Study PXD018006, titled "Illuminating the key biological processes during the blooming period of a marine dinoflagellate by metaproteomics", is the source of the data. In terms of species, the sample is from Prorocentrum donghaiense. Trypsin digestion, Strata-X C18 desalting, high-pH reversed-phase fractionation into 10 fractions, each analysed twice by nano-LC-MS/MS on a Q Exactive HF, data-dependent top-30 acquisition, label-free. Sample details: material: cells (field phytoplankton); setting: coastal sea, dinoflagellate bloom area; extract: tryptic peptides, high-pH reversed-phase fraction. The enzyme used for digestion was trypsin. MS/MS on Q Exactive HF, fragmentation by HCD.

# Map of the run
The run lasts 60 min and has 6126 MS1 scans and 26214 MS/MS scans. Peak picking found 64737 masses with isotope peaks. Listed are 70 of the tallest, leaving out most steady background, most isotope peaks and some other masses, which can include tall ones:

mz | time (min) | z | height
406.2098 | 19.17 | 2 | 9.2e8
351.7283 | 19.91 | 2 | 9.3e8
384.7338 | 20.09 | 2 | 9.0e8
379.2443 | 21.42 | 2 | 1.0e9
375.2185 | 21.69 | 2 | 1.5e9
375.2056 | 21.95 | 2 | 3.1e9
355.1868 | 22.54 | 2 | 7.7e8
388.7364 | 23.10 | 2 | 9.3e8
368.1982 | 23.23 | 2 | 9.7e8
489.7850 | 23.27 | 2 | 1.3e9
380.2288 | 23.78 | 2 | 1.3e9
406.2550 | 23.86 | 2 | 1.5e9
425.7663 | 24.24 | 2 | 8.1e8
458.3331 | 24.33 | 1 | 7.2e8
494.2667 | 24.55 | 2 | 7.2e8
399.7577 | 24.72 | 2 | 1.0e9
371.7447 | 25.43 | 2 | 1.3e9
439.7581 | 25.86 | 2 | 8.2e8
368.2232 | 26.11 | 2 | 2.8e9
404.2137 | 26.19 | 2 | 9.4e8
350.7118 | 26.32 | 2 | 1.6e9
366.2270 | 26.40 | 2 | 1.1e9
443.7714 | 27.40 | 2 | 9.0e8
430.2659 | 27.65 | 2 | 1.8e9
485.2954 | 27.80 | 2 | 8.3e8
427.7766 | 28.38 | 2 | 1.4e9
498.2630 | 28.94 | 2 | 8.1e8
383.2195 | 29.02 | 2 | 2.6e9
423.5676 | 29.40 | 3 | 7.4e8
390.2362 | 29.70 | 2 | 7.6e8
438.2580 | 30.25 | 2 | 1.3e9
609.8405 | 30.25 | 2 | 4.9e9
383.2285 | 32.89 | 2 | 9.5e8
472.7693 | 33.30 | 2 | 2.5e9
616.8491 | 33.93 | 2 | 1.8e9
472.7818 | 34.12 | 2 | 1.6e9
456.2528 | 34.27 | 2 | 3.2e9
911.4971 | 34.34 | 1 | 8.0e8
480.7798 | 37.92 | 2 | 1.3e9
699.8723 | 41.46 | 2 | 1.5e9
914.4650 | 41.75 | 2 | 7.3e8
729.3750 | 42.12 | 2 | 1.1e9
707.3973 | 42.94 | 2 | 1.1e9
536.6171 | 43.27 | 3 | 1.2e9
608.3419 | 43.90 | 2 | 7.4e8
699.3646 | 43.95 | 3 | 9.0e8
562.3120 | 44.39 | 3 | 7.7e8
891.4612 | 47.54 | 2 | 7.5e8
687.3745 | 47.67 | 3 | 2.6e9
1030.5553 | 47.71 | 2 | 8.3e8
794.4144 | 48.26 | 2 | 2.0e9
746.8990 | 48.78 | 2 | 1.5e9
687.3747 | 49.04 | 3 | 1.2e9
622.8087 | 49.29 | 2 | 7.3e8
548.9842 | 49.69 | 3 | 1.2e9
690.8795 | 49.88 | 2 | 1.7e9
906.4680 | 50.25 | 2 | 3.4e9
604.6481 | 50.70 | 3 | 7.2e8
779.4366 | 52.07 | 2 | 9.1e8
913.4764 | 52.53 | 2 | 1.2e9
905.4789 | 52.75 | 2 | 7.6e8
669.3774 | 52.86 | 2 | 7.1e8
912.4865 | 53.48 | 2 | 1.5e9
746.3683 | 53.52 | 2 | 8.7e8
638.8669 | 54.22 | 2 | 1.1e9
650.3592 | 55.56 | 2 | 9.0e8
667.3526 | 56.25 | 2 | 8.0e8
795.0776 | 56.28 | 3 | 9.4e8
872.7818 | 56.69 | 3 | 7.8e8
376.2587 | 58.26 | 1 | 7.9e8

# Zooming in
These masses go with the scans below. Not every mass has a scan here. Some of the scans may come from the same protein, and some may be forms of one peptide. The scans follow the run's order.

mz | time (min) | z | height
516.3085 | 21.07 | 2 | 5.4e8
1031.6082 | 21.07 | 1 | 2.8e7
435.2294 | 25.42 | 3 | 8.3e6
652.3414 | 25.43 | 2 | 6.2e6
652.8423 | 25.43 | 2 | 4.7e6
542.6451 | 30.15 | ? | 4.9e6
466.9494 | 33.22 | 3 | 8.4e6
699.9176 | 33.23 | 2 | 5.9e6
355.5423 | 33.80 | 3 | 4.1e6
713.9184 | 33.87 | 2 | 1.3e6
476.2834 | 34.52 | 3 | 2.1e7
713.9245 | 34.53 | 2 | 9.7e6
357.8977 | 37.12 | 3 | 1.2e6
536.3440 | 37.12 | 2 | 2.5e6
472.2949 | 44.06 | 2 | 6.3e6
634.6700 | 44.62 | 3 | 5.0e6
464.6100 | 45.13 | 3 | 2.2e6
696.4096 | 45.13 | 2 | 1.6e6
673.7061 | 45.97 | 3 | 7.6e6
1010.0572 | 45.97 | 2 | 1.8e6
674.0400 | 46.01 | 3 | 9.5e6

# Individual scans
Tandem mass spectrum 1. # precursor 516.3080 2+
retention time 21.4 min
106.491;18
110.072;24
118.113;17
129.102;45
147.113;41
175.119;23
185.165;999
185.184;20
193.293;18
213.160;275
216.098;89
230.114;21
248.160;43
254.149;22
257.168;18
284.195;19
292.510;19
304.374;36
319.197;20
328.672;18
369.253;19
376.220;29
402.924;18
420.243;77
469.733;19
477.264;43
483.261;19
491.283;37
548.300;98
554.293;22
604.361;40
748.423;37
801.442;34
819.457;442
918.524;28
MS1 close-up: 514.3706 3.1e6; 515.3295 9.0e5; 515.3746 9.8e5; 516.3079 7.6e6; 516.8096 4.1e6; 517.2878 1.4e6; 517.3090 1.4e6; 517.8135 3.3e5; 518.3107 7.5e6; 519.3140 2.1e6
Putative peptide: LVASIATQTK
ID confidence: confident, 99%
Protein: Uncharacterized protein (PCOR1329_LOCUS79703, A0ABN9XTJ8, Prorocentrum cordatum)
Fragment annotation: 129.10 y1-H2O+, 147.11 y1+, 185.17 a2+, 213.16 b2+, 230.11 internal TQ, 248.16 y2+, 284.20 b3+, 376.22 y3+, 477.26 y4+, 548.30 y5+, 748.42 y7+, 801.44 y8-H2O+, 819.46 y8+, 918.52 y9+

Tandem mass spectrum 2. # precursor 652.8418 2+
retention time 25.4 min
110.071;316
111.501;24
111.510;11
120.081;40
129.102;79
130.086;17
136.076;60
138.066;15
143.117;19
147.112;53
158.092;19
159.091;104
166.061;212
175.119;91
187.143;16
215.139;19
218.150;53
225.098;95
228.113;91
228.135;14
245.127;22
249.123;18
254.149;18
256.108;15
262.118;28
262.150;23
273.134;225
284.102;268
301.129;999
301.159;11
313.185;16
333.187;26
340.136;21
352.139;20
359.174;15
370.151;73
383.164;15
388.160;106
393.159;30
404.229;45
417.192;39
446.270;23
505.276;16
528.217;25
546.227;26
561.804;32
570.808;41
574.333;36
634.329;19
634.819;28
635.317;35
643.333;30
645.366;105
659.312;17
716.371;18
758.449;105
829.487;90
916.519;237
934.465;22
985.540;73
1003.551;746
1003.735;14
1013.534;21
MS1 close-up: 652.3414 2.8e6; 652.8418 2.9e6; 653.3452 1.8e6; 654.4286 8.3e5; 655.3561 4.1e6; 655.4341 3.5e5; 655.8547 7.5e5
Putative peptide: YHSSALAQLASR isolated at M+1
ID confidence: confident, 99%
Protein: Uncharacterized protein (PCOR1329_LOCUS79703, A0ABN9XTJ8, Prorocentrum cordatum)
Fragment annotation: 110.07 immonium H, 136.08 immonium Y, 158.09 y1-NH3+, 175.12 y1+, 225.10 internal HS, 245.13 y2-NH3+, 262.15 y2+, 273.13 a2+, 301.13 b2+, 313.19 internal LAQ, 333.19 y3+, 370.15 b3-H2O+, 383.16 internal HSSA, 388.16 b3+, 446.27 y4+, 528.22 b5-H2O+, 546.23 b5+, 561.80 y11-H2O++, 570.81 y11++, 574.33 y5+, 643.33 p-H2O++, 645.37 y6+, 659.31 b6+, 758.45 y7+, 829.49 y8+, 916.52 y9+, 985.54 y10-H2O+, 1003.55 y10+

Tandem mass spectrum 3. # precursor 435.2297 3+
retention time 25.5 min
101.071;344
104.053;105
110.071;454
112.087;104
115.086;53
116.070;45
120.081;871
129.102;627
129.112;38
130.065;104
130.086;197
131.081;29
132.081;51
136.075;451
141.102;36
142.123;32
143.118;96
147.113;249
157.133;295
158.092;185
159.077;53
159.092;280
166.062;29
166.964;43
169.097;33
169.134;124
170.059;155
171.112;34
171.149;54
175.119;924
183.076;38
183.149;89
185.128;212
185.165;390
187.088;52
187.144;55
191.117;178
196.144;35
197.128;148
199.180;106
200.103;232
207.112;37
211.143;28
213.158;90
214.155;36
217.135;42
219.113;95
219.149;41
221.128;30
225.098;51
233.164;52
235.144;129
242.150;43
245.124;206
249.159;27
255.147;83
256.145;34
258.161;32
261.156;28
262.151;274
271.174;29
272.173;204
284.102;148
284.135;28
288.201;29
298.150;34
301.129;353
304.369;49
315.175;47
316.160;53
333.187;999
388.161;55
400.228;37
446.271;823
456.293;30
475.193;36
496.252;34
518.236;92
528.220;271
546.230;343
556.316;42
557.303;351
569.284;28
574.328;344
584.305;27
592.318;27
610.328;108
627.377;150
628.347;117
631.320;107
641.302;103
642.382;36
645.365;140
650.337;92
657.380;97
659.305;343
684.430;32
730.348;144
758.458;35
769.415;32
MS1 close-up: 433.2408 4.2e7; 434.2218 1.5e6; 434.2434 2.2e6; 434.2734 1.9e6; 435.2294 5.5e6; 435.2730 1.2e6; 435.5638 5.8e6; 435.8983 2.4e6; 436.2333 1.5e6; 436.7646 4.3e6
Putative peptide: YHSSALAQLASR
ID confidence: confident, 99%
Protein: Uncharacterized protein (PCOR1329_LOCUS79703, A0ABN9XTJ8, Prorocentrum cordatum)
Fragment annotation: 101.07 immonium Q, 110.07 immonium H, 112.09 immonium R-NH3, 129.11 immonium R, 131.08 internal SA-CO, 136.08 immonium Y, 157.13 internal AL-CO, 158.09 y1-NH3+, 159.08 internal SA, 175.12 y1+, 185.13 internal AL, 200.10 internal AQ, 214.16 internal QL-CO, 225.10 internal HS, 242.15 internal QL, 245.12 y2-NH3+, 262.15 y2+, 301.13 b2+, 315.18 y3-H2O+, 316.16 y3-NH3+, 333.19 y3+, 388.16 b3+, 446.27 y4+, 475.19 b4+, 518.24 a5+, 528.22 b5-H2O+, 546.23 b5+, 556.32 y5-H2O+, 557.30 y5-NH3+, 574.33 y5+, 641.30 b6-H2O+, 645.37 y6+, 730.35 b7+

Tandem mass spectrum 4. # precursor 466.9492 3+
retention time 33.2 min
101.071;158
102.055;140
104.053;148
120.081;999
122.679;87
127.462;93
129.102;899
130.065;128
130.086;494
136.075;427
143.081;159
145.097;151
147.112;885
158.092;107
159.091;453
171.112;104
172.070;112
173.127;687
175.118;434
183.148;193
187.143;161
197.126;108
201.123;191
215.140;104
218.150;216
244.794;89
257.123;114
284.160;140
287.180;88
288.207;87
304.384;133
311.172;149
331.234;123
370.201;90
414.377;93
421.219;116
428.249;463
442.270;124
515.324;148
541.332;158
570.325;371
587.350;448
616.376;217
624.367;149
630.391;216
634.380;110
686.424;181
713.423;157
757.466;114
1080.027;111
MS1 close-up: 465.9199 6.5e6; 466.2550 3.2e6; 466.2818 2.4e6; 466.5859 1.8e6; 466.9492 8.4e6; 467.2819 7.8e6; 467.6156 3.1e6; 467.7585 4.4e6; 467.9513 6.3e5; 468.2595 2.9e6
Putative peptide: KAEVLTAVQQLAK
ID confidence: confident, 99%
Protein: a variant or close relative of Uncharacterized protein (PCOR1329_LOCUS79703, A0ABN9XTJ8, Prorocentrum cordatum)
Fragment annotation: 101.07 immonium Q, 102.06 immonium E, 129.10 y1-H2O+, 130.09 y1-NH3+, 147.11 y1+, 201.12 y2-NH3+, 218.15 y2+, 311.17 b3-H2O+, 331.23 y3+, 428.25 b4+, 442.27 y4-NH3+, 541.33 b5+, 570.33 y5-NH3+, 587.35 y5+, 624.37 b6-H2O+, 686.42 y6+, 713.42 b7+, 757.47 y7+

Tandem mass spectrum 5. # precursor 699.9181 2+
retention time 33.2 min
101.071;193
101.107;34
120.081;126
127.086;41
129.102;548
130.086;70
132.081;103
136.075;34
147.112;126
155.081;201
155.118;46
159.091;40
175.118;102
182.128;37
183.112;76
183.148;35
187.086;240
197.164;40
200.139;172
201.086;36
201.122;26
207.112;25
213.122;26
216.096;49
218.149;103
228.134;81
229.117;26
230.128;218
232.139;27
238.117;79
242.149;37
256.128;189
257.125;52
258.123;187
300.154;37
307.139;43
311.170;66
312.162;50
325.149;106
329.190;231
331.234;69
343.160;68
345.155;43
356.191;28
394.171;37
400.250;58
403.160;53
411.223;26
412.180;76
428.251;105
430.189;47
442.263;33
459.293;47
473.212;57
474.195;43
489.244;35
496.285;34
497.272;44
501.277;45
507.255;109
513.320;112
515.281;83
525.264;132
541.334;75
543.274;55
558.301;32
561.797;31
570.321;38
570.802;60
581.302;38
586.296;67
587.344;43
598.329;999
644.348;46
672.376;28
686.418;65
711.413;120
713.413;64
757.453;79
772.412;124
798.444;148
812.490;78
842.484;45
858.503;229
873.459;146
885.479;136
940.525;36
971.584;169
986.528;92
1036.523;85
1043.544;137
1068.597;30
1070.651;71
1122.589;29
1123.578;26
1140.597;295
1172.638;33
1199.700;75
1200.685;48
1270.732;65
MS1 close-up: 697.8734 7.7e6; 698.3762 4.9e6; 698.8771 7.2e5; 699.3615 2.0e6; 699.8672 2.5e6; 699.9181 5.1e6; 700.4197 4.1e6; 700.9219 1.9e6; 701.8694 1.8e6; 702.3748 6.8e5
Same neutral mass as scan 4, in a different charge state and at about the same time. Recurring here: that scan's b5+, b7+, y1+, y2+, y3+, y5+, y6+ and y7+.
Putative peptide: KAEVLTAVQQLAK
ID confidence: confident, 99%
Protein: a variant or close relative of Uncharacterized protein (PCOR1329_LOCUS79703, A0ABN9XTJ8, Prorocentrum cordatum)
Fragment annotation: 101.07 immonium Q, 101.11 a1+, 129.10 y1-H2O+, 130.09 y1-NH3+, 147.11 y1+, 182.13 b2-H2O+, 183.11 b2-NH3+, 200.14 b2+, 201.12 y2-NH3+, 218.15 y2+, 300.15 internal AEV, 311.17 b3-H2O+, 331.23 y3+, 356.19 internal VQQ, 411.22 b4-NH3+, 428.25 b4+, 442.26 y4-NH3+, 459.29 y4+, 541.33 b5+, 570.32 y5-NH3+, 587.34 y5+, 686.42 y6+, 713.41 b7+, 757.45 y7+, 812.49 b8+, 858.50 y8+, 971.58 y9+, 1068.60 b10+, 1070.65 y10+, 1199.70 y11+, 1270.73 y12+

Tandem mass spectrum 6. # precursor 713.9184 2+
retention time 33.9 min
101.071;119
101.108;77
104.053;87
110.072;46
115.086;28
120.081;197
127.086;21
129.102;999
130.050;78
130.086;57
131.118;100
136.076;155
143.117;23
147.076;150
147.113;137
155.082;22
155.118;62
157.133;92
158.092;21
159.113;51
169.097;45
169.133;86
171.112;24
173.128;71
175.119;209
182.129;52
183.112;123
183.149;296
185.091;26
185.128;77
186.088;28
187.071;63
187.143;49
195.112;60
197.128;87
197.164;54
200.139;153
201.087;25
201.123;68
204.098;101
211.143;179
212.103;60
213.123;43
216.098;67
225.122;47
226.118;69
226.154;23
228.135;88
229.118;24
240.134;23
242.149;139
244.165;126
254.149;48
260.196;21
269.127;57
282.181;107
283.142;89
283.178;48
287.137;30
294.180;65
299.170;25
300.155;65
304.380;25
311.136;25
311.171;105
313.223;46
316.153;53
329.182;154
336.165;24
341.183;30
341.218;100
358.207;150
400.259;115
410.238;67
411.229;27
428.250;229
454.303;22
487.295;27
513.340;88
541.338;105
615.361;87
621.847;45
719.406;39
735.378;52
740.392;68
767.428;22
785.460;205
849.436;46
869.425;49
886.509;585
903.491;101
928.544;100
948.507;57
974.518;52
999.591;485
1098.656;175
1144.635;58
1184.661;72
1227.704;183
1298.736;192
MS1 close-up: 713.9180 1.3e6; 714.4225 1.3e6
Putative peptide: KAEVITAVQQLAR
ID confidence: fairly confident, 90%
Protein: Uncharacterized protein (PCOR1329_LOCUS79703, A0ABN9XTJ8, Prorocentrum cordatum)
Fragment annotation: 101.07 immonium Q, 101.11 a1+, 158.09 y1-NH3+, 175.12 y1+, 182.13 b2-H2O+, 183.11 b2-NH3+, 200.14 b2+, 299.17 internal AVQ, 300.16 internal AEV, 311.17 b3-H2O+, 329.18 b3+, 410.24 b4-H2O+, 411.23 b4-NH3+, 428.25 b4+, 487.30 y4+, 513.34 a5+, 541.34 b5+, 615.36 y5+, 785.46 y7+, 886.51 y8+, 999.59 y9+, 1098.66 y10+, 1227.70 y11+, 1298.74 y12+

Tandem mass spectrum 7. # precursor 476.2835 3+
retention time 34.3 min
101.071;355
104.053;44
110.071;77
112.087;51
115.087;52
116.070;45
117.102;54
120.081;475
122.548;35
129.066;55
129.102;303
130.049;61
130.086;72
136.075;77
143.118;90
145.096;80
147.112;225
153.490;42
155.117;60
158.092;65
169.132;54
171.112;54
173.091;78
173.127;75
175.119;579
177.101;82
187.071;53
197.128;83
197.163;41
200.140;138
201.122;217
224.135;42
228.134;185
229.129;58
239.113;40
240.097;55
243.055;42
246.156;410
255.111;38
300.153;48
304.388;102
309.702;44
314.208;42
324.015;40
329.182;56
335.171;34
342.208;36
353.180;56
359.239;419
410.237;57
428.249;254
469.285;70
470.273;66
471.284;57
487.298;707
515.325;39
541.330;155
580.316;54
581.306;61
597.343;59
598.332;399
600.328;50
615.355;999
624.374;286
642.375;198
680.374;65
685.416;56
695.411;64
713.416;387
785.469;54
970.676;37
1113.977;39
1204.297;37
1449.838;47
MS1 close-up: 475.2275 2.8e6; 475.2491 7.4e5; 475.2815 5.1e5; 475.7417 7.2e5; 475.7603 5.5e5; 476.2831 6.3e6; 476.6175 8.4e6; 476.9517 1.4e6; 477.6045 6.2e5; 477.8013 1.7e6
The same neutral mass as scan 6, at another charge and at about the same time. The peaks in common include scan 6's b2+, b3+, b4+, b5+, y1+, y4+, y5+ and y7+.
Putative peptide: KAEVITAVQQLAR
ID confidence: confident, 99%
Protein: Uncharacterized protein (PCOR1329_LOCUS79703, A0ABN9XTJ8, Prorocentrum cordatum)
Fragment annotation: 101.07 immonium Q, 112.09 immonium R-NH3, 143.12 internal AV-CO, 145.10 internal TA-CO, 158.09 y1-NH3+, 171.11 internal AV, 173.09 internal TA, 175.12 y1+, 200.14 b2+, 228.13 internal VQ, 229.13 y2-NH3+, 246.16 y2+, 300.15 internal AEV, 314.21 internal VIT, 329.18 b3+, 342.21 y3-NH3+, 359.24 y3+, 410.24 b4-H2O+, 428.25 b4+, 469.29 y4-H2O+, 470.27 p-H2O+++, 487.30 y4+, 541.33 b5+, 598.33 y5-NH3+, 615.36 y5+, 624.37 b6-H2O+, 642.38 b6+, 695.41 b7-H2O+, 713.42 b7+, 785.47 y7+

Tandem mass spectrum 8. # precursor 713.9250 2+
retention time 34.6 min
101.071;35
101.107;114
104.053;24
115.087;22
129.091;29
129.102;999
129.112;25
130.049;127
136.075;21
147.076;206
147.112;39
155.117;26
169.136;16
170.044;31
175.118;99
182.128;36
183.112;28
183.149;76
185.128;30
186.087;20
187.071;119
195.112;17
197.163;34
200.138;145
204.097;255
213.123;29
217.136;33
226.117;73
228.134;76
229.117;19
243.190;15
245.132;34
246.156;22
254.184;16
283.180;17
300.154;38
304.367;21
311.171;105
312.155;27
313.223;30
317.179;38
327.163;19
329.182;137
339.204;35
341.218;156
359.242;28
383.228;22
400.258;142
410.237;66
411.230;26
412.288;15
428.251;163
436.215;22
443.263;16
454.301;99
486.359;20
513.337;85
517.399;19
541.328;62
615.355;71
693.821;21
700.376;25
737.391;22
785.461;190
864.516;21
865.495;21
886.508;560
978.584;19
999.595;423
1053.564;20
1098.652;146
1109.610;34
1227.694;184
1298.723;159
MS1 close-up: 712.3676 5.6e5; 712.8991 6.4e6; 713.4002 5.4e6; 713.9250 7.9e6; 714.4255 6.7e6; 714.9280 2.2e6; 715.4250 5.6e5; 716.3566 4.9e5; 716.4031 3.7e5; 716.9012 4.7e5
The same neutral mass as scan 7, at another charge and at about the same time. Recurring here: that scan's b3+, b4+, b5+, y1+, y2+, y3+, y5+ and y7+.
Putative peptide: KAEVITAVQQLAR
ID confidence: confident, 99%
Protein: Uncharacterized protein (PCOR1329_LOCUS79703, A0ABN9XTJ8, Prorocentrum cordatum)
Fragment annotation: 101.07 immonium Q, 101.11 a1+, 129.11 immonium R, 175.12 y1+, 182.13 b2-H2O+, 183.11 b2-NH3+, 185.13 internal LA, 200.14 b2+, 228.13 internal VQ, 229.12 internal EV, 246.16 y2+, 300.15 internal AEV, 311.17 b3-H2O+, 312.16 b3-NH3+, 329.18 b3+, 359.24 y3+, 400.26 a4+, 410.24 b4-H2O+, 411.23 b4-NH3+, 428.25 b4+, 513.34 a5+, 541.33 b5+, 615.36 y5+, 785.46 y7+, 886.51 y8+, 999.60 y9+, 1098.65 y10+, 1227.69 y11+, 1298.72 y12+

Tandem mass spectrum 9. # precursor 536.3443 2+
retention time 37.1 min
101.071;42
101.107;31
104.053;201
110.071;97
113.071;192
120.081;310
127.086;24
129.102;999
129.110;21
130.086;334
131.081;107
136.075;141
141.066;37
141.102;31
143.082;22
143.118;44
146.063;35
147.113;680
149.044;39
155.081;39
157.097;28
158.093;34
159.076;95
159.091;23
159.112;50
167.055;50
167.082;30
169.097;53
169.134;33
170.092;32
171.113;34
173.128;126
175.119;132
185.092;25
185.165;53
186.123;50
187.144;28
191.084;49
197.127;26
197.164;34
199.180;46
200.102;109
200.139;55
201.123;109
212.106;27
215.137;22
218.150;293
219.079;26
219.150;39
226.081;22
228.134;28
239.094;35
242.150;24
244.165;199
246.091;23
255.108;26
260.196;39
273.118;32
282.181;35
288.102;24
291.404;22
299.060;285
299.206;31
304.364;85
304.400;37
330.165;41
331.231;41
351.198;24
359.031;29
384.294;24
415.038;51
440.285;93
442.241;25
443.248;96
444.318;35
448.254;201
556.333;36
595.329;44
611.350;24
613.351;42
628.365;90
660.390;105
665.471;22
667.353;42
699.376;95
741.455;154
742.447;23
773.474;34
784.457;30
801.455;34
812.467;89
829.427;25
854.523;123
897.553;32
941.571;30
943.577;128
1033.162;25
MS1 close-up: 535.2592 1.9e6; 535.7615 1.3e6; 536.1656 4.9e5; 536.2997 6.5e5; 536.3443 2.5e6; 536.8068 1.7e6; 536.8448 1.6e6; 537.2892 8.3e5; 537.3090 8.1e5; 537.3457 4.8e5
Putative peptide: KGLITDLIAK
ID confidence: confident, 99%
Protein: a variant or close relative of Uncharacterized protein (PCOR1329_LOCUS79703, A0ABN9XTJ8, Prorocentrum cordatum)
Fragment annotation: 101.11 a1+, 129.10 y1-H2O+, 130.09 y1-NH3+, 147.11 y1+, 169.10 b2-NH3+, 186.12 b2+, 200.14 y2-H2O+, 201.12 y2-NH3+, 218.15 y2+, 219.15 y2+ isotope, 282.18 b3-NH3+, 299.21 b3+, 330.17 internal ITD, 331.23 y3+, 443.25 internal LITD, 444.32 y4+, 628.37 b6+, 660.39 y6+, 741.46 b7+, 773.47 y7+, 854.52 b8+, 943.58 y9+

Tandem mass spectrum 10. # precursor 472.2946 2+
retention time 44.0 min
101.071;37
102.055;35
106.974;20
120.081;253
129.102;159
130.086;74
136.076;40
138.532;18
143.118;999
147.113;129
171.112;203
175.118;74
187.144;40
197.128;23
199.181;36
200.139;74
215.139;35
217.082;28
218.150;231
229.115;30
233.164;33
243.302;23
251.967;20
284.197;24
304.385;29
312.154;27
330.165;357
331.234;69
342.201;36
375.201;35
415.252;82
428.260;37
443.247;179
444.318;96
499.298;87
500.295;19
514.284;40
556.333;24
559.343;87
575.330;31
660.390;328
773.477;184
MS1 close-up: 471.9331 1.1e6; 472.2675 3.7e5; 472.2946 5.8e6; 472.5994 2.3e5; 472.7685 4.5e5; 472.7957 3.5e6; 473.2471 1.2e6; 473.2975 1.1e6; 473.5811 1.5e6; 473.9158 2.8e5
Against scan 9, this peptide measures about 128.10 Da lighter. Shared peaks include that scan's y1+, y2+, y3+, y4+, y6+ and y7+. Shifted by that mass: scan 9's b3+ to 171.11 (b2+ here).
Putative peptide: GLITDLIAK
ID confidence: confident, 99%
Protein: a variant or close relative of Uncharacterized protein (PCOR1329_LOCUS79703, A0ABN9XTJ8, Prorocentrum cordatum)
Fragment annotation: 129.10 y1-H2O+, 130.09 y1-NH3+, 143.12 a2+, 147.11 y1+, 171.11 b2+, 187.14 internal IT-CO, 197.13 internal IT-H2O, 200.14 y2-H2O+, 215.14 internal IT, 217.08 internal TD, 218.15 y2+, 284.20 b3+, 312.15 internal ITD-H2O, 330.17 internal ITD, 331.23 y3+, 342.20 internal DLI, 443.25 internal LITD, 444.32 y4+, 559.34 y5+, 660.39 y6+, 773.48 y7+

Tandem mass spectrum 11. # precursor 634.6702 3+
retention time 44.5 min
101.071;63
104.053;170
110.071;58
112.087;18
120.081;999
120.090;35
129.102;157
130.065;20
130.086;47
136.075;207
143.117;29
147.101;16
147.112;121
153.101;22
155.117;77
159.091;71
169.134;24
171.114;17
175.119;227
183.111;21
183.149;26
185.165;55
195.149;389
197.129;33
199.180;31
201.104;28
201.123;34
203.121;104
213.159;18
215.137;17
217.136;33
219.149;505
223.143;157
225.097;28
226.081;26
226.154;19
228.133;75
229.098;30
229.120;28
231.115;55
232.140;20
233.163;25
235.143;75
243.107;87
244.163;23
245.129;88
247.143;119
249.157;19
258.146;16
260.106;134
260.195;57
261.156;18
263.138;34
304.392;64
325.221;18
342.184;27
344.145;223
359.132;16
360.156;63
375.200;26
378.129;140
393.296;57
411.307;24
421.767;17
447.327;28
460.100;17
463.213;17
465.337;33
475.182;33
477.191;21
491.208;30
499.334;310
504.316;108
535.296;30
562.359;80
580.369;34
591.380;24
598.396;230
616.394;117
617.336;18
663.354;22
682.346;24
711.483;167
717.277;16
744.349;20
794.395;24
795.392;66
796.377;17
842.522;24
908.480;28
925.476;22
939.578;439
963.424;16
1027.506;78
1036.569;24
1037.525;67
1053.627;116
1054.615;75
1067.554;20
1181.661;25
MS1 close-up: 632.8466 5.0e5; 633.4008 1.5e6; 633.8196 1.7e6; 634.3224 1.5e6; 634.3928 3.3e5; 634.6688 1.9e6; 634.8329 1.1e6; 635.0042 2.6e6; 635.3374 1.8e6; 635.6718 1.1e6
Putative peptide: VFDDLMQNPMIVPVKR
ID confidence: confident, 99%
Protein: Coronin (PCOR1329_LOCUS49333, A0ABN9UPQ4, Prorocentrum cordatum)
Fragment annotation: 101.07 immonium Q, 104.05 immonium M, 112.09 immonium R-NH3, 120.08 immonium F, 169.13 internal VP-CO, 175.12 y1+, 185.17 internal IV-CO, 197.13 internal VP, 201.10 internal PM-CO, 213.16 internal IV, 217.14 internal LM-CO, 219.15 a2+, 229.10 internal PM, 243.11 internal QN, 245.13 internal LM, 247.14 b2+, 260.11 internal MQ, 325.22 internal PVK, 342.18 internal PMI, 344.15 internal DDL, 360.16 internal DLM, 378.13 internal FDD, 421.77 y7++, 475.18 internal DDLM, 477.19 b4+, 499.33 y4+, 598.40 y5+, 711.48 y6+, 842.52 y7+, 939.58 y8+, 963.42 b8+, 1053.63 y9+, 1181.66 y10+

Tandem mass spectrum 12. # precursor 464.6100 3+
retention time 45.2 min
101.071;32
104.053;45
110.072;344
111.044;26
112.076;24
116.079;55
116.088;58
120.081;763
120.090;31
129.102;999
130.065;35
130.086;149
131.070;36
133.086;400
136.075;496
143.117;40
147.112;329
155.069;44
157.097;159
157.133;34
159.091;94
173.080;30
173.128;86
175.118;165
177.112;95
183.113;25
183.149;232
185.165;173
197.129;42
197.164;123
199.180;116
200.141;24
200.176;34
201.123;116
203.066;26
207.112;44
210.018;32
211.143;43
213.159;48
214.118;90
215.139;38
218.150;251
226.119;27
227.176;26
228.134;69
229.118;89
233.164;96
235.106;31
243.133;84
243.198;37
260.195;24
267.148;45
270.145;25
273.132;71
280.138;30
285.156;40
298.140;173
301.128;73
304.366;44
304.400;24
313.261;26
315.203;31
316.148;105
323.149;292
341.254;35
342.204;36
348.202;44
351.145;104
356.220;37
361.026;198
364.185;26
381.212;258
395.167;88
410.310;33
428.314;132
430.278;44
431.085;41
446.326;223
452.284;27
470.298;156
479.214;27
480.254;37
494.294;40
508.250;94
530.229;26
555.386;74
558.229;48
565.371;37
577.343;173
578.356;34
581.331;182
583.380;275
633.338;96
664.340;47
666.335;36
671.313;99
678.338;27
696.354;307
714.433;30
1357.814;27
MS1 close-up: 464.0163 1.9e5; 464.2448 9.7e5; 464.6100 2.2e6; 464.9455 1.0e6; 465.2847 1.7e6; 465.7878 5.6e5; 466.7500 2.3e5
Putative peptide: KVLELLDSLYAK
ID confidence: confident, 99%
Protein: Uncharacterized protein (PCOR1329_LOCUS79703, A0ABN9XTJ8, Prorocentrum cordatum)
Fragment annotation: 129.10 y1-H2O+, 130.09 y1-NH3+, 136.08 immonium Y, 147.11 y1+, 200.18 a2+, 201.12 y2-NH3+, 211.14 b2-NH3+, 218.15 y2+, 298.14 internal LDS-H2O, 313.26 a3+, 316.15 internal LDS, 341.25 b3+, 342.20 internal VLE, 356.22 internal LEL, 364.19 y3-NH3+, 381.21 y3+, 452.28 b4-H2O+, 470.30 b4+, 479.21 internal DSLY, 494.29 y4+, 555.39 a5+, 565.37 b5-H2O+, 581.33 y5+, 583.38 b5+, 678.34 y6-H2O+, 696.35 y6+

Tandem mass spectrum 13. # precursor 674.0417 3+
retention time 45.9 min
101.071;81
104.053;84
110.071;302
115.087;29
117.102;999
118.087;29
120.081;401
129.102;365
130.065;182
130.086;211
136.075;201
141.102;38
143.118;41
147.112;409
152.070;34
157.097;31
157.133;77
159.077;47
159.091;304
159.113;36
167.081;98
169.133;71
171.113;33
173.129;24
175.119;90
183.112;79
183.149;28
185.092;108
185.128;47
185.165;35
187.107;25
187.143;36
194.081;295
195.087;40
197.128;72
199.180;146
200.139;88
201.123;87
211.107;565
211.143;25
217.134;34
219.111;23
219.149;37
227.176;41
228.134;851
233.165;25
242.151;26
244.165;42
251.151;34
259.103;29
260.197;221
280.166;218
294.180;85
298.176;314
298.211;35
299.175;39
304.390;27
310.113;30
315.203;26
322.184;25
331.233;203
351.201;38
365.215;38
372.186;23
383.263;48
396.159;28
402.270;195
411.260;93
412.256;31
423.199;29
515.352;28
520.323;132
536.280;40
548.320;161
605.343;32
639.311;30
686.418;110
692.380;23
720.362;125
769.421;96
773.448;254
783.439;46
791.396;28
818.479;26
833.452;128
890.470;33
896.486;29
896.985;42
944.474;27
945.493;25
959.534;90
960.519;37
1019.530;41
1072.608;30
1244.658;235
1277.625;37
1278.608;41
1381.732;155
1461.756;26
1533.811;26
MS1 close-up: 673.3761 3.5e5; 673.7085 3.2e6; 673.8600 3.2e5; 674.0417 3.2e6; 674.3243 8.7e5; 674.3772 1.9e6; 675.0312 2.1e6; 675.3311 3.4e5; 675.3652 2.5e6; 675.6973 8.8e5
Putative peptide: VQPSLLHGDLWSGNIAALK isolated at M+1
ID confidence: confident, 99%
Protein: protein-ribulosamine 3-kinase (PCOR1329_LOCUS5845, A0ABN9PX19, Prorocentrum cordatum)
Fragment annotation: 101.07 immonium Q, 110.07 immonium H, 129.10 y1-H2O+, 130.09 y1-NH3+, 147.11 y1+, 159.09 immonium W, 200.14 a2+, 211.11 b2-NH3+, 228.13 b2+, 259.10 internal SGN, 260.20 y2+, 280.17 internal PSL-H2O, 298.18 internal PSL, 310.11 internal HGD, 315.20 y6++, 331.23 y3+, 372.19 internal SGNI, 402.27 y4+, 411.26 internal PSLL, 423.20 internal LHGD, 515.35 y5+, 548.32 internal PSLLH, 605.34 internal PSLLHG, 686.42 y7+, 773.45 y8+, 896.49 y17++, 896.99 y17++ isotope, 959.53 y9+, 960.52 y18++, 1072.61 y10+, 1244.66 y12+, 1381.73 y13+

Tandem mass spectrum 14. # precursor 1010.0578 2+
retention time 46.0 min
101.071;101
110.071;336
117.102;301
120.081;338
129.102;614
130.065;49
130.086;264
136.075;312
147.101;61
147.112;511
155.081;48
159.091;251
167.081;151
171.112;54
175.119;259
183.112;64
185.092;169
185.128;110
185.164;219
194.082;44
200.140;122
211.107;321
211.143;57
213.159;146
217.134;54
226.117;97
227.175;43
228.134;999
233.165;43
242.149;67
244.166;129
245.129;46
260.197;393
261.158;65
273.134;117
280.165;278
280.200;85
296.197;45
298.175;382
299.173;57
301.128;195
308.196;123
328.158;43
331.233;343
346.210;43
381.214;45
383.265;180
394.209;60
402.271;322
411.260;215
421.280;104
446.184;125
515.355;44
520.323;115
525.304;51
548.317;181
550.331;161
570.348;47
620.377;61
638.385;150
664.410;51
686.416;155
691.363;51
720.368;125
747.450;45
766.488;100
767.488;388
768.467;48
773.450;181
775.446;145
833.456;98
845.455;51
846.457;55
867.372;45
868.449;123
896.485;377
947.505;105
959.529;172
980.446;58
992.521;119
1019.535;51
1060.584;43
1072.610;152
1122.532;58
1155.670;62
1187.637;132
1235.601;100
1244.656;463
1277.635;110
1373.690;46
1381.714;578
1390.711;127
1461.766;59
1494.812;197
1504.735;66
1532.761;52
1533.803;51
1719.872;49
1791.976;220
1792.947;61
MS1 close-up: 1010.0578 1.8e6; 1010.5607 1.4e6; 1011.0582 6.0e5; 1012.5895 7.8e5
Putative peptide: VQPSLLHGDLWSGNIAALK
ID confidence: confident, 99%
Protein: protein-ribulosamine 3-kinase (PCOR1329_LOCUS5845, A0ABN9PX19, Prorocentrum cordatum)
Fragment annotation: 101.07 immonium Q, 110.07 immonium H, 129.10 y1-H2O+, 130.09 y1-NH3+, 147.11 y1+, 159.09 immonium W, 167.08 internal PS-H2O, 185.09 internal PS, 185.13 internal IA, 200.14 a2+, 211.11 b2-NH3+, 226.12 internal QP, 227.18 internal LL, 228.13 b2+, 260.20 y2+, 280.17 internal PSL-H2O, 298.18 internal PSL, 299.17 internal NIA, 331.23 y3+, 394.21 b4-H2O+, 402.27 y4+, 411.26 internal PSLL, 515.36 y5+, 525.30 b5+, 548.32 internal PSLLH, 620.38 b6-H2O+, 638.39 b6+, 686.42 y7+, 691.36 y13++, 747.45 a7+, 773.45 y8+, 775.45 b7+, 896.49 y17++, 947.51 b9+, 959.53 y9+, 1060.58 b10+, 1072.61 y10+, 1187.64 y11+, 1244.66 y12+, 1373.69 b13-NH3+, 1381.71 y13+, 1390.71 b13+, 1494.81 y14+, 1504.74 b14+, 1791.98 y17+

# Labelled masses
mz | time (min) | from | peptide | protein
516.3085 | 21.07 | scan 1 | LVASIATQTK | Uncharacterized protein (A0ABN9XTJ8)
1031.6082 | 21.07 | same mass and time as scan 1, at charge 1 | LVASIATQTK | Uncharacterized protein (A0ABN9XTJ8)
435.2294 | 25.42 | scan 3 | YHSSALAQLASR | Uncharacterized protein (A0ABN9XTJ8)
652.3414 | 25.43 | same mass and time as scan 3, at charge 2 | YHSSALAQLASR | Uncharacterized protein (A0ABN9XTJ8)
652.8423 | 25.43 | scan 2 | YHSSALAQLASR isolated at M+1 | Uncharacterized protein (A0ABN9XTJ8)
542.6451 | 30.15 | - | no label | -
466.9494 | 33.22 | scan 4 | KAEVLTAVQQLAK | a variant or close relative of Uncharacterized protein (A0ABN9XTJ8)
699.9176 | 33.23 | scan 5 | KAEVLTAVQQLAK | a variant or close relative of Uncharacterized protein (A0ABN9XTJ8)
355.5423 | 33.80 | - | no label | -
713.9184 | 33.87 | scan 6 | KAEVITAVQQLAR | Uncharacterized protein (A0ABN9XTJ8)
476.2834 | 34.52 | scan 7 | KAEVITAVQQLAR | Uncharacterized protein (A0ABN9XTJ8)
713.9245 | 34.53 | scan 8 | KAEVITAVQQLAR | Uncharacterized protein (A0ABN9XTJ8)
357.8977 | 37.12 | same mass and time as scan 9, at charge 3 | KGLITDLIAK | a variant or close relative of Uncharacterized protein (A0ABN9XTJ8)
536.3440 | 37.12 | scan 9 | KGLITDLIAK | a variant or close relative of Uncharacterized protein (A0ABN9XTJ8)
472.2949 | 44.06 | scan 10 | GLITDLIAK | a variant or close relative of Uncharacterized protein (A0ABN9XTJ8)
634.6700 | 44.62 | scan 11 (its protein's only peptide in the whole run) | VFDDLMQNPMIVPVKR | Coronin (A0ABN9UPQ4) (rests on one peptide)
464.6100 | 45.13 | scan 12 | KVLELLDSLYAK | Uncharacterized protein (A0ABN9XTJ8)
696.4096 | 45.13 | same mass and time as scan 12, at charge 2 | KVLELLDSLYAK | Uncharacterized protein (A0ABN9XTJ8)
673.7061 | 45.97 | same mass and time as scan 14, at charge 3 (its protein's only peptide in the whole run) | VQPSLLHGDLWSGNIAALK | protein-ribulosamine 3-kinase (A0ABN9PX19) (rests on one peptide)
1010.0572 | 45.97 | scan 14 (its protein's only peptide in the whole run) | VQPSLLHGDLWSGNIAALK | protein-ribulosamine 3-kinase (A0ABN9PX19) (rests on one peptide)
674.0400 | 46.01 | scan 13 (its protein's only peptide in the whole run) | VQPSLLHGDLWSGNIAALK isolated at M+1 | protein-ribulosamine 3-kinase (A0ABN9PX19) (rests on one peptide)

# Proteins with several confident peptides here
- Scans 1, 2, 3, 4, 5, 6, 7, 8, 9, 10 and 12: 7 peptides of Uncharacterized protein (PCOR1329_LOCUS79703, A0ABN9XTJ8, Prorocentrum cordatum) or of its close relatives.